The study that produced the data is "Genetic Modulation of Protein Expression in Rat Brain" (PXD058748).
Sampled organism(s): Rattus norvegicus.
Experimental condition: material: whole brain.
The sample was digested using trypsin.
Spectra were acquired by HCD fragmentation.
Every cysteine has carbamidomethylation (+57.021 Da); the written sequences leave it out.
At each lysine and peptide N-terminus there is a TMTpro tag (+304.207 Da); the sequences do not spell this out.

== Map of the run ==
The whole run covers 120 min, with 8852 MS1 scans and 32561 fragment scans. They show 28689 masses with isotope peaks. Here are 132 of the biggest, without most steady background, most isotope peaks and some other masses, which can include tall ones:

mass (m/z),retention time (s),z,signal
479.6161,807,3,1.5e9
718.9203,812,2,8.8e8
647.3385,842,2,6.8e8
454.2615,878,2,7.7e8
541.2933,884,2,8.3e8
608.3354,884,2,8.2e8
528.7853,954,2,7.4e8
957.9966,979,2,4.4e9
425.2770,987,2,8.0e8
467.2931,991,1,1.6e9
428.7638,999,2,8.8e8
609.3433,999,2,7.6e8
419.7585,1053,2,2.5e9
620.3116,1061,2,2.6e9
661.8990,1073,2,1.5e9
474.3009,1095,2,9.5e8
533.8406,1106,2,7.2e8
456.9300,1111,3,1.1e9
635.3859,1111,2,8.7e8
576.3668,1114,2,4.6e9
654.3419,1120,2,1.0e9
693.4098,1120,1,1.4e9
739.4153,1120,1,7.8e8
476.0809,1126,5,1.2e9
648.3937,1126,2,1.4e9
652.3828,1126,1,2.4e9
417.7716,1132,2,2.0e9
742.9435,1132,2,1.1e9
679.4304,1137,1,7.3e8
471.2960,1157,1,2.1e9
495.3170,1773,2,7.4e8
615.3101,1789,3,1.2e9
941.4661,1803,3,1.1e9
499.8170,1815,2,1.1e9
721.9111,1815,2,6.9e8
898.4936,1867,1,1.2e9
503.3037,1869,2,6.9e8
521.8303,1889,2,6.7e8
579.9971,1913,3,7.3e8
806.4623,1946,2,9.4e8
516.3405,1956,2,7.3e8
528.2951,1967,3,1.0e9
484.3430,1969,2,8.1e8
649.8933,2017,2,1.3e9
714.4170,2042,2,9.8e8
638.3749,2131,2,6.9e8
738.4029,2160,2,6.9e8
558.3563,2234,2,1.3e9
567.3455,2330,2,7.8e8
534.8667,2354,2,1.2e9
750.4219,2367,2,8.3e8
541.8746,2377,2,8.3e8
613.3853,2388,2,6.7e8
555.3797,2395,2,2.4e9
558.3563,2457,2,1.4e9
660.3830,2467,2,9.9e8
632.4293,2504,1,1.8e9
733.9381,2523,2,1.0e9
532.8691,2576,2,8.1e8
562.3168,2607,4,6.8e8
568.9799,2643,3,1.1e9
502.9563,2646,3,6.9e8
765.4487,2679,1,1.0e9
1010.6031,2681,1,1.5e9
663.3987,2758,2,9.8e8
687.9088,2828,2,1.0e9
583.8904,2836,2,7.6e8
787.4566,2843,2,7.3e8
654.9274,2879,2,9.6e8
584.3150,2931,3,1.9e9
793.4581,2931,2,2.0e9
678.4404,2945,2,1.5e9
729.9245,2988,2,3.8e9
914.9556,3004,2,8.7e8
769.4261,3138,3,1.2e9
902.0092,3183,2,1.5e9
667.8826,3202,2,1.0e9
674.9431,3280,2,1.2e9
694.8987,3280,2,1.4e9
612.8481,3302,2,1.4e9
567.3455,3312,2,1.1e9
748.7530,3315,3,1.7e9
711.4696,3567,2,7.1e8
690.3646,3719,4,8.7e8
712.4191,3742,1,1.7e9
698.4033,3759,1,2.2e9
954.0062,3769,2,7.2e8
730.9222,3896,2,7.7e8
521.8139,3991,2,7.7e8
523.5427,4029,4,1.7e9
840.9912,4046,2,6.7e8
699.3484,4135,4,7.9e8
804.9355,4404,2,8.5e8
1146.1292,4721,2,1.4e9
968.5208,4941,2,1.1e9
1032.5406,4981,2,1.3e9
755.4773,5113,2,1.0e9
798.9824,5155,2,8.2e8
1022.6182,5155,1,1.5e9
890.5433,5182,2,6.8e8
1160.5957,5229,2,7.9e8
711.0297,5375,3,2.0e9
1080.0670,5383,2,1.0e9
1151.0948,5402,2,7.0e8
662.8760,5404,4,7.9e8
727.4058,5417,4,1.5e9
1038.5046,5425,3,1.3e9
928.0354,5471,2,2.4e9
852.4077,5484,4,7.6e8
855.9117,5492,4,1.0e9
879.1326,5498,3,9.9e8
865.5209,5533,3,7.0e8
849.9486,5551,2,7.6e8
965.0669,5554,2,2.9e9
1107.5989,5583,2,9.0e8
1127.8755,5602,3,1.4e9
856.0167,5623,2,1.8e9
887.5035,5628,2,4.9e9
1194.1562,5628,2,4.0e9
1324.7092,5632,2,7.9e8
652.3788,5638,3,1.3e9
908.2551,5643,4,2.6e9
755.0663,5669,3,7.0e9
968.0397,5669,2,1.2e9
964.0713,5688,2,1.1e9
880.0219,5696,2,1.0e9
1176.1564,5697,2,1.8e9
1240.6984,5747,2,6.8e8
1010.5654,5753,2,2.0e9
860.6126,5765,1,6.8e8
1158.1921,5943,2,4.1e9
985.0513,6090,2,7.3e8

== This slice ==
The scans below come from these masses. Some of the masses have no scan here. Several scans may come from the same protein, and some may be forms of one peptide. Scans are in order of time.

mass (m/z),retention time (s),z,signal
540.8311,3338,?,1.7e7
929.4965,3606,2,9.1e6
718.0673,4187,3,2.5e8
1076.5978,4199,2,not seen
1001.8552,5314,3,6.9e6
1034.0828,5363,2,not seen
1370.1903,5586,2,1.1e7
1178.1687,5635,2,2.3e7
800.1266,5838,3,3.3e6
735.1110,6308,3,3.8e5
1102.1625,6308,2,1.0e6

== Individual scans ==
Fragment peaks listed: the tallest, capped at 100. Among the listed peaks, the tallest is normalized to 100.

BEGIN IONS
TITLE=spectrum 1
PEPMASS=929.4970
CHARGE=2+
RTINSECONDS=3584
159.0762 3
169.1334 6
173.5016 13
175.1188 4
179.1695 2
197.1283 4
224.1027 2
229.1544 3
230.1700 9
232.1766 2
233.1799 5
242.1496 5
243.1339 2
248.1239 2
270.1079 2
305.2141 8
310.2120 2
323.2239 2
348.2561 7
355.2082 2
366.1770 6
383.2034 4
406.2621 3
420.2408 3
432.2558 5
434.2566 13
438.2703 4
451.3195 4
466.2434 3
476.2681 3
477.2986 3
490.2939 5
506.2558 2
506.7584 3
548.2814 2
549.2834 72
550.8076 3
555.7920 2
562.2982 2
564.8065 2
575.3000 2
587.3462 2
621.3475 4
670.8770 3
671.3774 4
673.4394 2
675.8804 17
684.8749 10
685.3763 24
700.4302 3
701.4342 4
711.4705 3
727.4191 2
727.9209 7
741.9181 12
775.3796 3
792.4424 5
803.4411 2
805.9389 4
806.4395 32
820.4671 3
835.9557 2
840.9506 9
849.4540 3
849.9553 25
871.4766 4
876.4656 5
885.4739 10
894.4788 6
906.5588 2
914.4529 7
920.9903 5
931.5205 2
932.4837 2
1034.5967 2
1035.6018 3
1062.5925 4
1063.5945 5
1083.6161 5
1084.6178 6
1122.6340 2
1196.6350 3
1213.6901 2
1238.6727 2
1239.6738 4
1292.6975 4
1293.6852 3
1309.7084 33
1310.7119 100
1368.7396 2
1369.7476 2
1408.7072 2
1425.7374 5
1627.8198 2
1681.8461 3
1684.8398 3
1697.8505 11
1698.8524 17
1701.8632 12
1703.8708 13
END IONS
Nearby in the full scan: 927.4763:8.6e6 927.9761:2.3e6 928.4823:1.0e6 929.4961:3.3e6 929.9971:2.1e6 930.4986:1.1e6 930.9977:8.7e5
Fragment matches: 549.2834 (b2) | 1309.7084 (y12) | 434.2566 (b1) | 684.8749 (b9^2+) | 305.2141 (tag ion) | 914.4529 (b5-17) | 1084.6178 (y10 isotope) | 920.9903 (precursor-17^2+) | 1083.6161 (y10) | 876.4656 (b13-17^2+) | 805.9389 (b11^2+) | 438.2703 (internal-PVLQ) | 383.2034 (internal-PER) | 849.4540 (b12^2+) | 775.3796 (b4) | 406.2621 (a1) | 1369.7476 (b9 isotope) | 310.2120 (internal-PVL) | 1368.7396 (b9) | 555.7920 (b7-17^2+) | 248.1239 (y3)
Suggested sequence: EDPERPVLQIESAA (0.90)

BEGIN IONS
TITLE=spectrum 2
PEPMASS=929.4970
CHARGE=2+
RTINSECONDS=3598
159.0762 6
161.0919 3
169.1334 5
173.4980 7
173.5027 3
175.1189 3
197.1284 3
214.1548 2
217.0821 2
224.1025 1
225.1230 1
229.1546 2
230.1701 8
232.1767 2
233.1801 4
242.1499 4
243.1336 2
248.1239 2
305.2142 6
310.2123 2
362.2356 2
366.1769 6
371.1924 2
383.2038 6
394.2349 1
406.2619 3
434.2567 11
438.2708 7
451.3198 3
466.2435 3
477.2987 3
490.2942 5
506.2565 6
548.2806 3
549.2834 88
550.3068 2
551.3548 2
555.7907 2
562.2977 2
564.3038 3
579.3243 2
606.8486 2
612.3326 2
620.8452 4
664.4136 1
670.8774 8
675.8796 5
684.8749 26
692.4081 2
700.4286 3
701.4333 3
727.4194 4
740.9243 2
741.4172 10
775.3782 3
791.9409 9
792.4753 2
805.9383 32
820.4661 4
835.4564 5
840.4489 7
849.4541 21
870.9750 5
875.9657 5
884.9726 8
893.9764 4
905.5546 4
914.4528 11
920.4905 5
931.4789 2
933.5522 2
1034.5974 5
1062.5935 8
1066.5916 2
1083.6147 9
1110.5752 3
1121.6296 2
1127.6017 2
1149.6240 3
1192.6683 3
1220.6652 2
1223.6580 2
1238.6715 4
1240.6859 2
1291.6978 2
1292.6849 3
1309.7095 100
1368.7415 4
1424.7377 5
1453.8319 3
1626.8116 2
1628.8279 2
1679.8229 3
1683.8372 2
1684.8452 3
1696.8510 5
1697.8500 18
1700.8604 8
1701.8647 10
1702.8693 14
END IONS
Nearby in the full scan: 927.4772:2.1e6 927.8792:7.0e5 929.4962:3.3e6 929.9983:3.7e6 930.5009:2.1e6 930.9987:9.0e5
Same precursor as scan 1 and at about the same time. The peaks in common include scan 1's b4, b9, b9^2+, b11^2+, b12^2+, y3, y10 and y12.
Fragment matches: 1309.7095 (y12) | 549.2834 (b2) | 805.9383 (b11^2+) | 684.8749 (b9^2+) | 849.4541 (b12^2+) | 914.4528 (b5-17) | 434.2567 (b1) | 741.4172 (b10^2+) | 1083.6147 (y10) | 884.9726 (b13^2+) | 840.4489 (b12-18^2+) | 438.2708 (internal-PVLQ) | 305.2142 (tag ion) | 159.0762 (internal-SA) | 383.2038 (internal-PER) | 169.1334 (internal-PV-28) | 875.9657 (b13-18^2+) | 1424.7377 (y13) | 920.4905 (precursor-18^2+) | 242.1499 (internal-LQ) | 620.8452 (b8^2+) | 1368.7415 (b9) | 197.1284 (internal-PV) | 1110.5752 (b7-17) | 775.3782 (b4) | 1292.6849 (y12-17) | 564.3038 (b7^2+) | 406.2619 (a1) | 161.0919 (y2) | 248.1239 (y3) | 931.4789 (b5) | 214.1548 (internal-LQ-28) | 1127.6017 (b7) | 371.1924 (internal-QIE) | 1291.6978 (y12-18) | 310.2123 (internal-PVL) | 555.7907 (b7-17^2+) | 1223.6580 (b8-17) | 1066.5916 (y10-17) | 692.4081 (internal-PERPVL) | 243.1336 (internal-IE) | 1240.6859 (b8) | 612.3326 (b8-17^2+) | 217.0821 (internal-ES) | 551.3548 (internal-PVLQI) | 579.3243 (internal-PERPV) | 225.1230 (internal-IE-18)
Suggested sequence: EDPERPVLQIESAA (0.99)

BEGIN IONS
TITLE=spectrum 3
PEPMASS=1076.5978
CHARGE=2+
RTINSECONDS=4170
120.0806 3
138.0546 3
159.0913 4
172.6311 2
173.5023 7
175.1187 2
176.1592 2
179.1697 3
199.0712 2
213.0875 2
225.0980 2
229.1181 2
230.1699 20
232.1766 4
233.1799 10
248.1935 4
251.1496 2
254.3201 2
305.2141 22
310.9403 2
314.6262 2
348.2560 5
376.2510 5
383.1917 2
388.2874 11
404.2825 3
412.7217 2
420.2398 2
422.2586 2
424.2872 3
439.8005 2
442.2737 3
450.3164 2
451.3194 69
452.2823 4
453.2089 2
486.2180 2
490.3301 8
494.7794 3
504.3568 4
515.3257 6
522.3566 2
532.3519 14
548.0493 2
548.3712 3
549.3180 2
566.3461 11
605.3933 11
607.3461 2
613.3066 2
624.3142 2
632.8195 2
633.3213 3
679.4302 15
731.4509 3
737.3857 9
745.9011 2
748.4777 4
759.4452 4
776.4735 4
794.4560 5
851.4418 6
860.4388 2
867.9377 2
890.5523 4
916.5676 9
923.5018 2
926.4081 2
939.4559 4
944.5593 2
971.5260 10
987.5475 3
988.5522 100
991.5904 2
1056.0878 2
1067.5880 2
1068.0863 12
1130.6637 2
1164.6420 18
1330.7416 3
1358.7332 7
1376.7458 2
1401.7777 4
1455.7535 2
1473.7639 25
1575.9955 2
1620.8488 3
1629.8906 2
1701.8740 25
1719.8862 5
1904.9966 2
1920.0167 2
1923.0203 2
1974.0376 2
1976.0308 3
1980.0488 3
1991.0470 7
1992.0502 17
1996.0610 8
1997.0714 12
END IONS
Fragment matches: 988.5522 (b6) | 451.3194 (y1) | 1701.8740 (b13) | 1473.7639 (b11) | 305.2141 (tag ion) | 1164.6420 (y8) | 679.4302 (y3) | 532.3519 (b2) | 1068.0863 (precursor-17^2+) | 566.3461 (y2) | 971.5260 (b6-17) | 737.3857 (b11^2+) | 1358.7332 (b10) | 515.3257 (b2-17) | 851.4418 (b13^2+) | 376.2510 (b1) | 348.2560 (a1) | 794.4560 (y4) | 759.4452 (b4-17) | 504.3568 (a2) | 776.4735 (b4) | 748.4777 (a4) | 1620.8488 (y12) | 120.0806 (imm F) | 1330.7416 (a10) | 1455.7535 (b11-18) | 1067.5880 (precursor-18^2+) | 549.3180 (y2-17) | 923.5018 (y5) | 213.0875 (internal-PD) | 383.1917 (internal-PDGL) | 229.1181 (internal-DI)
Suggested sequence: ARPFPDGLAEDIDK (0.99)

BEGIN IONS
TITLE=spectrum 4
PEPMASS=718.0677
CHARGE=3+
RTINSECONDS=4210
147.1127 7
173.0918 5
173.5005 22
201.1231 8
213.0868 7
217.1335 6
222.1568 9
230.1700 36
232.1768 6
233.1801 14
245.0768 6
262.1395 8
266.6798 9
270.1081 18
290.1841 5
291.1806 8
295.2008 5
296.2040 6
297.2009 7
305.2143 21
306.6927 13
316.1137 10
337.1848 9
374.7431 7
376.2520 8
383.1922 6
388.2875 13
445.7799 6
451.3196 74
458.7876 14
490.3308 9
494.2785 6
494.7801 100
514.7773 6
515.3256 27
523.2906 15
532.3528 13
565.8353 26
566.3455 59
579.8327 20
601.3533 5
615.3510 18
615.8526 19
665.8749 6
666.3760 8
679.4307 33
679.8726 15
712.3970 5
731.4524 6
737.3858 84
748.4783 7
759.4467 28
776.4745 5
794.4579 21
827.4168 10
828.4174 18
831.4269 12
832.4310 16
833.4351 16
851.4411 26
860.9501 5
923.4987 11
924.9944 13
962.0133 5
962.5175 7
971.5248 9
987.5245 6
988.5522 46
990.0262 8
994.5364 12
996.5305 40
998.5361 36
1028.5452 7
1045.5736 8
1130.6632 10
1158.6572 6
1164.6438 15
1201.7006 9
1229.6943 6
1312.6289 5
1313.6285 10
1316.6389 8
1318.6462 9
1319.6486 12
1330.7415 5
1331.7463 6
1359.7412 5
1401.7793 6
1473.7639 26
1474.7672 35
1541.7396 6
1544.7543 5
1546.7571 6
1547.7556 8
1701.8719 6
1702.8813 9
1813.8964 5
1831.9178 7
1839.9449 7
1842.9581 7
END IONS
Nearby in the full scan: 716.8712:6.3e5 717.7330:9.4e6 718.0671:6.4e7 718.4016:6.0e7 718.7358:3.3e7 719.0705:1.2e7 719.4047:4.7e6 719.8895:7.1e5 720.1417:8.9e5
The same neutral mass as scan 3, at another charge. Shared peaks include that scan's b13, b13^2+, y1, y2, y3, y4, y5 and y8.
Fragment matches: 494.7801 (b6^2+) | 737.3858 (b11^2+) | 451.3196 (y1) | 566.3455 (y2) | 988.5522 (b6) | 1474.7672 (b11 isotope) | 679.4307 (y3) | 759.4467 (b4-17) | 515.3256 (b2-17) | 1473.7639 (b11) | 851.4411 (b13^2+) | 305.2143 (tag ion) | 794.4579 (y4) | 579.8327 (b8^2+) | 615.8526 (b9^2+ isotope) | 615.3510 (b9^2+) | 270.1081 (internal-PDG) | 1164.6438 (y8) | 523.2906 (b7^2+) | 679.8726 (b10^2+) | 532.3528 (b2) | 306.6927 (b3-17^2+) | 994.5364 (y6) | 923.4987 (y5) | 316.1137 (internal-AED) | 1130.6632 (a8) | 266.6798 (b2^2+) | 1201.7006 (a9) | 971.5248 (b6-17) | 1702.8813 (b13 isotope) | 376.2520 (b1) | 1045.5736 (b7) | 1028.5452 (b7-17) | 748.4783 (a4) | 213.0868 (internal-PD) | 1701.8719 (b13) | 514.7773 (b7-17^2+) | 1158.6572 (b8) | 1229.6943 (b9) | 245.0768 (internal-ED) | 383.1922 (internal-PDGL) | 776.4745 (b4) | 712.3970 (precursor-17^3+)
Suggested sequence: ARPFPDGLAEDIDK (0.99)

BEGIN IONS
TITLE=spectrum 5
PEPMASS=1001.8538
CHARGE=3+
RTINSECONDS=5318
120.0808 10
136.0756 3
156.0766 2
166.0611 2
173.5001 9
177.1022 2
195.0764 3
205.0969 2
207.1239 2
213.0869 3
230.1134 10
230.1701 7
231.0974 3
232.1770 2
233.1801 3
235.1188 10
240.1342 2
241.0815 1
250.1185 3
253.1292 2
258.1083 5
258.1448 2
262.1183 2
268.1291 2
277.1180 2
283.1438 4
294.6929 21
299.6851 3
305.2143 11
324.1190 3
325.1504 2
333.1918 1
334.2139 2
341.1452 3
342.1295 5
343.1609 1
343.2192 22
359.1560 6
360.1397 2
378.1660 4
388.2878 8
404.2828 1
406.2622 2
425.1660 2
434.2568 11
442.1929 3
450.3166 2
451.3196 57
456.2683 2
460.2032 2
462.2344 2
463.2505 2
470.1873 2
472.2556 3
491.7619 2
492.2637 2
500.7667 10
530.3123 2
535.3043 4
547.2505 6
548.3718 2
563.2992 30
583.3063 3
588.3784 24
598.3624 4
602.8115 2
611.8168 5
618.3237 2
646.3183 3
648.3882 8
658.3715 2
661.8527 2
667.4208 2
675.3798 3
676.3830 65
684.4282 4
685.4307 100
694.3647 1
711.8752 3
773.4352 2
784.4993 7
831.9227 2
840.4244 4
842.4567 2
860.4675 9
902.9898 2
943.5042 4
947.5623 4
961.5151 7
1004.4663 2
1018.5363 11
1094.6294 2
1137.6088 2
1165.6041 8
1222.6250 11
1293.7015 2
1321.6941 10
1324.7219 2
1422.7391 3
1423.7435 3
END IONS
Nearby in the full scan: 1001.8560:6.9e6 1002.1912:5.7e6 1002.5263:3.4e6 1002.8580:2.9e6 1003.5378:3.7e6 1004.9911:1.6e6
Fragment matches: 685.4307 (y3) | 676.3830 (b3) | 451.3196 (y1) | 563.2992 (b2) | 588.3784 (y2) | 343.2192 (y3^2+) | 294.6929 (y2^2+) | 1018.5363 (b7) | 1222.6250 (b9) | 434.2568 (b1) | 305.2143 (tag ion) | 120.0808 (imm F) | 235.1188 (internal-PH) | 230.1134 (internal-TQ) | 1321.6941 (b10) | 860.4675 (b5) | 1165.6041 (b8) | 648.3882 (a3) | 784.4993 (y4) | 961.5151 (b6) | 359.1560 (internal-TQE) | 547.2505 (internal-PSTGFG) | 258.1083 (internal-QE) | 342.1295 (internal-ETE-18) | 947.5623 (y5) | 535.3043 (a2) | 943.5042 (b6-18) | 378.1660 (internal-TEF) | 136.0756 (imm Y) | 213.0869 (internal-ET-18) | 341.1452 (internal-TQE-18) | 231.0974 (internal-ET) | 1423.7435 (b11 isotope) | 1422.7391 (b11) | 258.1448 (internal-GVT) | 667.4208 (y3-18) | 1094.6294 (y6) | 842.4567 (b5-18) | 207.1239 (internal-PH-28) | 406.2622 (a1) | 460.2032 (internal-TQET) | 1324.7219 (y8) | 262.1183 (internal-GFG) | 240.1342 (internal-GVT-18) | 1137.6088 (a8) | 773.4352 (b4) | 277.1180 (internal-EF) | 360.1397 (internal-ETE) | 1293.7015 (a10) | 177.1022 (internal-GF-28) | 205.0969 (internal-GF) | 658.3715 (b3-18) | 343.1609 (internal-PSTG)
Suggested sequence: EELPSTGFGVTQETEFYVPHK (0.99)

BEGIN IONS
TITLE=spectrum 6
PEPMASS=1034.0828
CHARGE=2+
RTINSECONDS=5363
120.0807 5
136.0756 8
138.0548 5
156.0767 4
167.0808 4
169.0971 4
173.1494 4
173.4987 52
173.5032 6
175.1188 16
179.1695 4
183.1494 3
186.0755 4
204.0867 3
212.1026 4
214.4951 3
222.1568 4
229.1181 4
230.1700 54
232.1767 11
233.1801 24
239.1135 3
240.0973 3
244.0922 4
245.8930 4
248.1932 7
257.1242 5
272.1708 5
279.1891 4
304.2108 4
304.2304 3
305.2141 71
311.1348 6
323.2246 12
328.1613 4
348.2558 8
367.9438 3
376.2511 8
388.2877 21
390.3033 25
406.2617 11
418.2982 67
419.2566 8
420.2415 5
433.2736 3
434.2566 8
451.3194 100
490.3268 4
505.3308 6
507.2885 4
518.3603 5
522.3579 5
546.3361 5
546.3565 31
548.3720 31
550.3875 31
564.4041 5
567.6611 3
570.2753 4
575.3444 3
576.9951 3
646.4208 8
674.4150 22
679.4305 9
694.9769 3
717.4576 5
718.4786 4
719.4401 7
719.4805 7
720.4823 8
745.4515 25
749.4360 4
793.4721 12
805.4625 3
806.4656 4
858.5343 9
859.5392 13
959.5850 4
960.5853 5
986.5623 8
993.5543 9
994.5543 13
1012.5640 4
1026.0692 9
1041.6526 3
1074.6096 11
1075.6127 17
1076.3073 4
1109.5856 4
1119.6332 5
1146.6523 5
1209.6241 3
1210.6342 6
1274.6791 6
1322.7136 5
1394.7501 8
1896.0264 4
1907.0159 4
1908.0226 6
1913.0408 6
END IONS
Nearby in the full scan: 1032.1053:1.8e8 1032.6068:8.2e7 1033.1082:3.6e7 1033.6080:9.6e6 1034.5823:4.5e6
Fragment matches: 451.3194 (y1) | 305.2141 (tag ion) | 418.2982 (b1) | 546.3565 (b2) | 550.3875 (y2) | 745.4515 (b4) | 390.3033 (a1) | 674.4150 (b3) | 793.4721 (y4) | 1074.6096 (b7) | 858.5343 (b5) | 993.5543 (y6) | 679.4305 (y3) | 646.4208 (a3) | 1274.6791 (b9) | 1322.7136 (y9) | 518.3603 (a2) | 717.4576 (a4) | 960.5853 (b6 isotope) | 959.5850 (b6) | 328.1613 (internal-QQA) | 1209.6241 (y8)
Suggested sequence: LQQALTDAENEVK (0.99)

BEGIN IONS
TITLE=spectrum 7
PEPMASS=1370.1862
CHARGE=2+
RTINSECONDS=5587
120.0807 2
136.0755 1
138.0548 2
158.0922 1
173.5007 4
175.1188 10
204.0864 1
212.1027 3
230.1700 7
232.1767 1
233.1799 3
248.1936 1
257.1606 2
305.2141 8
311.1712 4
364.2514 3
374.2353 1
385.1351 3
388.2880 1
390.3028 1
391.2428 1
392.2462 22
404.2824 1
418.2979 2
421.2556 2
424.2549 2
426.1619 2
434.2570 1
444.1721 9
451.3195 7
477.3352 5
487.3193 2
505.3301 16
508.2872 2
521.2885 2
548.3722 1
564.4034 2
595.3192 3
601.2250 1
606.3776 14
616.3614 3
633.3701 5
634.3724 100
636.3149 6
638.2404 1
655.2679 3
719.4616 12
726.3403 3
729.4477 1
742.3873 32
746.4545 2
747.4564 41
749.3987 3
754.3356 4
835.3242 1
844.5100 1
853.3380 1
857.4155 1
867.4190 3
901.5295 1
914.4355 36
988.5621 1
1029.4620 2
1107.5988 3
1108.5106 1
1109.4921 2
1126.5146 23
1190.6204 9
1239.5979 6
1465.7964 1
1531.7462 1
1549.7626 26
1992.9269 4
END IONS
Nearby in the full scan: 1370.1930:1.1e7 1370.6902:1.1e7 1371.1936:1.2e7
Fragment matches: 634.3724 (b3) | 747.4564 (b4) | 914.4355 (y8) | 742.3873 (y6) | 1549.7626 (y14) | 1126.5146 (y10) | 392.2462 (b1) | 505.3301 (b2) | 606.3776 (a3) | 719.4616 (a4) | 175.1188 (y1) | 1190.6204 (b9) | 444.1721 (internal-PGSSD) | 305.2141 (tag ion) | 1239.5979 (y11) | 477.3352 (a2) | 311.1712 (internal-PNV) | 1992.9269 (y19) | 212.1027 (internal-PN) | 385.1351 (internal-PDGD) | 616.3614 (b3-18) | 595.3192 (y5) | 364.2514 (a1) | 508.2872 (y4) | 487.3193 (b2-18) | 424.2549 (internal-PNVI) | 1029.4620 (y9) | 421.2556 (y3) | 257.1606 (y2-17) | 120.0807 (imm F) | 1109.4921 (y10-17) | 901.5295 (b6) | 857.4155 (y7) | 1531.7462 (y14-18) | 729.4477 (b4-18) | 988.5621 (b7) | 1108.5106 (y10-18) | 844.5100 (b5) | 158.0922 (y1-17)
Suggested sequence: SLEIPGSSDPNVIPDGDFSSFVR (0.99)

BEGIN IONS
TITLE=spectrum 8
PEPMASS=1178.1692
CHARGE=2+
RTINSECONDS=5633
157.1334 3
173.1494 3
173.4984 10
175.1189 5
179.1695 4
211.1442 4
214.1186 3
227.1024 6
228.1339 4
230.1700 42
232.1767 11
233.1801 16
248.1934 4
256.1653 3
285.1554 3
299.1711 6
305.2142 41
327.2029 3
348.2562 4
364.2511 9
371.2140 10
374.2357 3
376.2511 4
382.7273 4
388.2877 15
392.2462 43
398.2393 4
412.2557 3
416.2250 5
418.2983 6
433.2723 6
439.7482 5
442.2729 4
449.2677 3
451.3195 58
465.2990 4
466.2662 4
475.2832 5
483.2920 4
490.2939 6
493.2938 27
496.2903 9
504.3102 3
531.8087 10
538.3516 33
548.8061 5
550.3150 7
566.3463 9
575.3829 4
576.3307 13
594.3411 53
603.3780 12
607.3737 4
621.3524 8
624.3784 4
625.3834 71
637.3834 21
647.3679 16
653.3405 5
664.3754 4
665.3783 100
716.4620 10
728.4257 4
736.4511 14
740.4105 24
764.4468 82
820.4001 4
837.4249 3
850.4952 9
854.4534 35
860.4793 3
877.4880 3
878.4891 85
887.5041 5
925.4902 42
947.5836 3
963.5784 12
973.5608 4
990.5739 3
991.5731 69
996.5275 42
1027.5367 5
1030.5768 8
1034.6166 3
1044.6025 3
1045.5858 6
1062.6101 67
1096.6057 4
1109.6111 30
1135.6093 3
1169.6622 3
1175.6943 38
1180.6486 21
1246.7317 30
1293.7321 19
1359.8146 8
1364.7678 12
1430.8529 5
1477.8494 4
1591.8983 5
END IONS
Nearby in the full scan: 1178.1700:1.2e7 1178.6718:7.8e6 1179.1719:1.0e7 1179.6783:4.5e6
Fragment matches: 665.3783 (b4) | 878.4891 (b6) | 764.4468 (b5) | 625.3834 (y3) | 991.5731 (b7) | 1062.6101 (b8) | 451.3195 (y1) | 594.3411 (b3) | 392.2462 (b1) | 996.5275 (y7) | 925.4902 (y6) | 305.2142 (tag ion) | 1175.6943 (b9) | 854.4534 (y5) | 538.3516 (y2) | 1109.6111 (y8) | 1246.7317 (b10) | 493.2938 (b2) | 740.4105 (y4) | 637.3834 (a4) | 1180.6486 (y9) | 1293.7321 (y10) | 647.3679 (y10^2+) | 736.4511 (a5) | 576.3307 (b3-18) | 1364.7678 (y11) | 963.5784 (a7) | 850.4952 (a6) | 364.2511 (a1) | 566.3463 (a3) | 1359.8146 (b11) | 1045.5858 (b8-17) | 299.1711 (internal-NLA) | 475.2832 (b2-18) | 1591.8983 (y13) | 1430.8529 (b12) | 973.5608 (b7-18) | 465.2990 (a2) | 1477.8494 (y12) | 398.2393 (internal-AVNL) | 228.1339 (internal-NL) | 607.3737 (y3-18) | 214.1186 (internal-VN) | 837.4249 (y5-17) | 256.1653 (internal-ALA) | 327.2029 (internal-VNL) | 1034.6166 (a8) | 412.2557 (internal-NLAL) | 860.4793 (b6-18) | 285.1554 (internal-AVN) | 1169.6622 (precursor-17^2+) | 1044.6025 (b8-18)
Suggested sequence: STTAVNLALALAANDSSK (0.99)

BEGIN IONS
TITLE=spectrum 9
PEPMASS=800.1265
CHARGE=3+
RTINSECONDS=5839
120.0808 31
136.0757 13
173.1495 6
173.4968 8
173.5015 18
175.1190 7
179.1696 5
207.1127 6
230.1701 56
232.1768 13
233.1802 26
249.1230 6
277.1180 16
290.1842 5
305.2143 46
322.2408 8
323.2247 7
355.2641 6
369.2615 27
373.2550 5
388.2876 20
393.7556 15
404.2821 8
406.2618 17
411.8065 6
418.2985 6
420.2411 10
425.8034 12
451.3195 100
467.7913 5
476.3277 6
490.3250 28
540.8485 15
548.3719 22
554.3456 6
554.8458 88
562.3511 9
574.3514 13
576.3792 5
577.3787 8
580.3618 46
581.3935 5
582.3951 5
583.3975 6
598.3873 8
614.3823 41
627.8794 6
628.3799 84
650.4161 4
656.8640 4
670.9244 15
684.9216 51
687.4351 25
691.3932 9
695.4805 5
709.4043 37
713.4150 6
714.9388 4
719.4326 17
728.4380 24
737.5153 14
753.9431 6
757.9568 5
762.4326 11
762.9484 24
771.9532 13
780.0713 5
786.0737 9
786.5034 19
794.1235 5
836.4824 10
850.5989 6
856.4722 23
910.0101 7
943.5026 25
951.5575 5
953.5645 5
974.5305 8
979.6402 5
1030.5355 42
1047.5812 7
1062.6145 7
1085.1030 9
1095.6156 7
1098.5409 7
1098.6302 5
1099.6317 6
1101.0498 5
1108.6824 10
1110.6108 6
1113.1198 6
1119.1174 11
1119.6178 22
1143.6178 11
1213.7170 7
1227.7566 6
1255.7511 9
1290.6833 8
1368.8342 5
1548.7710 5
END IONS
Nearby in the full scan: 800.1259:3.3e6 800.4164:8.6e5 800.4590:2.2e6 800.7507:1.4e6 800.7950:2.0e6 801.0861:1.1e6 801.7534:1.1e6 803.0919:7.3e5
Fragment matches: 451.3195 (y1) | 554.8458 (b4^2+) | 628.3799 (b5^2+) | 684.9216 (b6^2+) | 580.3618 (y2) | 305.2143 (tag ion) | 1030.5355 (y6) | 709.4043 (y3) | 120.0808 (imm F) | 490.3250 (b3^2+) | 369.2615 (b1^2+) | 943.5026 (y5) | 728.4380 (b7^2+) | 762.9484 (b8-18^2+) | 856.4722 (y4) | 719.4326 (b7-18^2+) | 277.1180 (internal-EF) | 737.5153 (b1) | 771.9532 (b8^2+) | 425.8034 (b2^2+) | 1143.6178 (y7) | 1108.6824 (b4) | 836.4824 (b9-18^2+) | 1255.7511 (b5) | 562.3511 (y2-18) | 691.3932 (y3-18) | 974.5305 (b11^2+) | 1290.6833 (y8) | 910.0101 (b10^2+) | 850.5989 (b2) | 249.1230 (internal-EF-28) | 1227.7566 (a5) | 1368.8342 (b6) | 794.1235 (precursor-18^3+) | 979.6402 (b3) | 1548.7710 (y10)
Suggested sequence: KIEEFLSSFEEK (0.99)

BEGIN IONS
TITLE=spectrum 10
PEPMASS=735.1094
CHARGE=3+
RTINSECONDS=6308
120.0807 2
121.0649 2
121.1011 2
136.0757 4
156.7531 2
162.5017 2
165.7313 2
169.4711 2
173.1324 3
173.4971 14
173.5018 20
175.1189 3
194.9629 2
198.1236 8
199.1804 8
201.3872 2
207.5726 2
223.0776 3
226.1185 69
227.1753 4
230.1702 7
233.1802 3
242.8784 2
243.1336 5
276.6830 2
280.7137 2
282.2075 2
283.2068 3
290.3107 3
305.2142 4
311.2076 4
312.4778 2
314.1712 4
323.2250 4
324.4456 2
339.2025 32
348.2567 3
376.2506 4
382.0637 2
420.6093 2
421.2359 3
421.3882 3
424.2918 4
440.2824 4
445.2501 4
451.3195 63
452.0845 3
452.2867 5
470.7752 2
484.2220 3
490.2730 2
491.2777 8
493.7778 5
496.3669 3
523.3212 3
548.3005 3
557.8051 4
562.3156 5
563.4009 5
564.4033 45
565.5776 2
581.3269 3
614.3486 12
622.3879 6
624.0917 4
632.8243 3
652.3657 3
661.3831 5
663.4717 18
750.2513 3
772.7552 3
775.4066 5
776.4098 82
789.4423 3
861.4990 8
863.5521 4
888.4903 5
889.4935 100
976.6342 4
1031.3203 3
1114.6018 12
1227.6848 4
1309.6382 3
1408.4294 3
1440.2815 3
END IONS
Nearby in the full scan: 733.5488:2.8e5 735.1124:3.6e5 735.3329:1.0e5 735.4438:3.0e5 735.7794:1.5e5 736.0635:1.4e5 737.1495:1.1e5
Fragment matches: 889.4935 (b6) | 776.4098 (b5) | 226.1185 (internal-PQ) | 451.3195 (y1) | 564.4033 (y2) | 339.2025 (internal-IPQ) | 663.4717 (y3) | 1114.6018 (b8) | 198.1236 (internal-PQ-28) | 861.4990 (a6) | 199.1804 (internal-LL-28) | 491.2777 (b2) | 452.2867 (internal-IPQL) | 661.3831 (b4) | 243.1336 (internal-LE) | 376.2506 (b1) | 976.6342 (y6) | 305.2142 (tag ion) | 1227.6848 (b9) | 314.1712 (internal-LEA) | 863.5521 (y5) | 227.1753 (internal-LL) | 652.3657 (internal-PQLLEA) | 348.2567 (a1) | 581.3269 (internal-PQLLE) | 548.3005 (b3)
Suggested sequence: ADGLDIPQLLEAVLK (0.99)

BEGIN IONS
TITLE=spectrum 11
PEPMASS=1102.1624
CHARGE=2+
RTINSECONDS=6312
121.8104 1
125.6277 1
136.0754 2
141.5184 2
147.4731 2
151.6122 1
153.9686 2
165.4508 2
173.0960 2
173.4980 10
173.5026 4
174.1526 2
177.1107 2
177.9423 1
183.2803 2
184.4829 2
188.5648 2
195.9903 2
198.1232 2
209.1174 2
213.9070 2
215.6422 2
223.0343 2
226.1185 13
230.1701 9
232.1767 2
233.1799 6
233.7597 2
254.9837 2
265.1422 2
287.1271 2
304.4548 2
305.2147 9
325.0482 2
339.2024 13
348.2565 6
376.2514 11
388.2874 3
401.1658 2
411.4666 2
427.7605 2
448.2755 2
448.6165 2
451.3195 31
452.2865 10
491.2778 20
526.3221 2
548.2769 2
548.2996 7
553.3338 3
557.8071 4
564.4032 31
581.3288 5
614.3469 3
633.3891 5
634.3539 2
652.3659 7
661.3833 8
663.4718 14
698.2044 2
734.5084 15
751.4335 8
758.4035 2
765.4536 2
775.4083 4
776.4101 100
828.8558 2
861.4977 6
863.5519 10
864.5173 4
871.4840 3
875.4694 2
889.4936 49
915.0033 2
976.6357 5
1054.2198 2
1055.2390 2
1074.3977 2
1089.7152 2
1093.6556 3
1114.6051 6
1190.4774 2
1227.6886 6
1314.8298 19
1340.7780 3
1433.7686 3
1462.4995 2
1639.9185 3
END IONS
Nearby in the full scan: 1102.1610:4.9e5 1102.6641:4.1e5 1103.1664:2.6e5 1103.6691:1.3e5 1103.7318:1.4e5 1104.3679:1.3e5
The same neutral mass as scan 10, at another charge and at about the same time. Shared peaks include that scan's b6, b8, b9, y1, y2, y3, y5 and y6.
Fragment matches: 776.4101 (b5) | 889.4936 (b6) | 564.4032 (y2) | 451.3195 (y1) | 491.2778 (b2) | 1314.8298 (y9) | 734.5084 (y4) | 663.4718 (y3) | 339.2024 (internal-IPQ) | 226.1185 (internal-PQ) | 376.2514 (b1) | 863.5519 (y5) | 452.2865 (internal-IPQL) | 305.2147 (tag ion) | 661.3833 (b4) | 652.3659 (internal-PQLLEA) | 548.2996 (b3) | 1114.6051 (b8) | 1227.6886 (b9) | 861.4977 (a6) | 348.2565 (a1) | 976.6357 (y6) | 633.3891 (a4) | 581.3288 (internal-PQLLE) | 1093.6556 (precursor-17^2+) | 871.4840 (b6-18) | 1639.9185 (b13) | 1340.7780 (b10) | 758.4035 (b5-18) | 1089.7152 (y7) | 401.1658 (internal-DGLD) | 198.1232 (internal-PQ-28)
Suggested sequence: ADGLDIPQLLEAVLK (0.99)

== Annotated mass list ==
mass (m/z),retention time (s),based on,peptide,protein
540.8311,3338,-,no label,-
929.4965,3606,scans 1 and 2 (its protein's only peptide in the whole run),EDPERPVLQIESAA,Cavin3 (rests on one peptide)
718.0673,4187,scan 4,ARPFPDGLAEDIDK,Eef2
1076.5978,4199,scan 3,ARPFPDGLAEDIDK,Eef2
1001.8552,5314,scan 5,EELPSTGFGVTQETEFYVPHK,Vwa8
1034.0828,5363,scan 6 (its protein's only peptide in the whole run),LQQALTDAENEVK,Similar to thyroid hormone receptor interactor 11 (A6JEJ2) (rests on one peptide)
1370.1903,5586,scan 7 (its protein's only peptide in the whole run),SLEIPGSSDPNVIPDGDFSSFVR,C4 (rests on one peptide)
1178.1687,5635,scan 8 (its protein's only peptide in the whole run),STTAVNLALALAANDSSK,Nubpl (rests on one peptide)
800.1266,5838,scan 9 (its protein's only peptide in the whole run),KIEEFLSSFEEK,Nrdc (rests on one peptide)
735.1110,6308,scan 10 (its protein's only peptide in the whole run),ADGLDIPQLLEAVLK,Fucose mutarotase (A6HXF9) (rests on one peptide)
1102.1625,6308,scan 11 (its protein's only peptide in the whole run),ADGLDIPQLLEAVLK,Fucose mutarotase (A6HXF9) (rests on one peptide)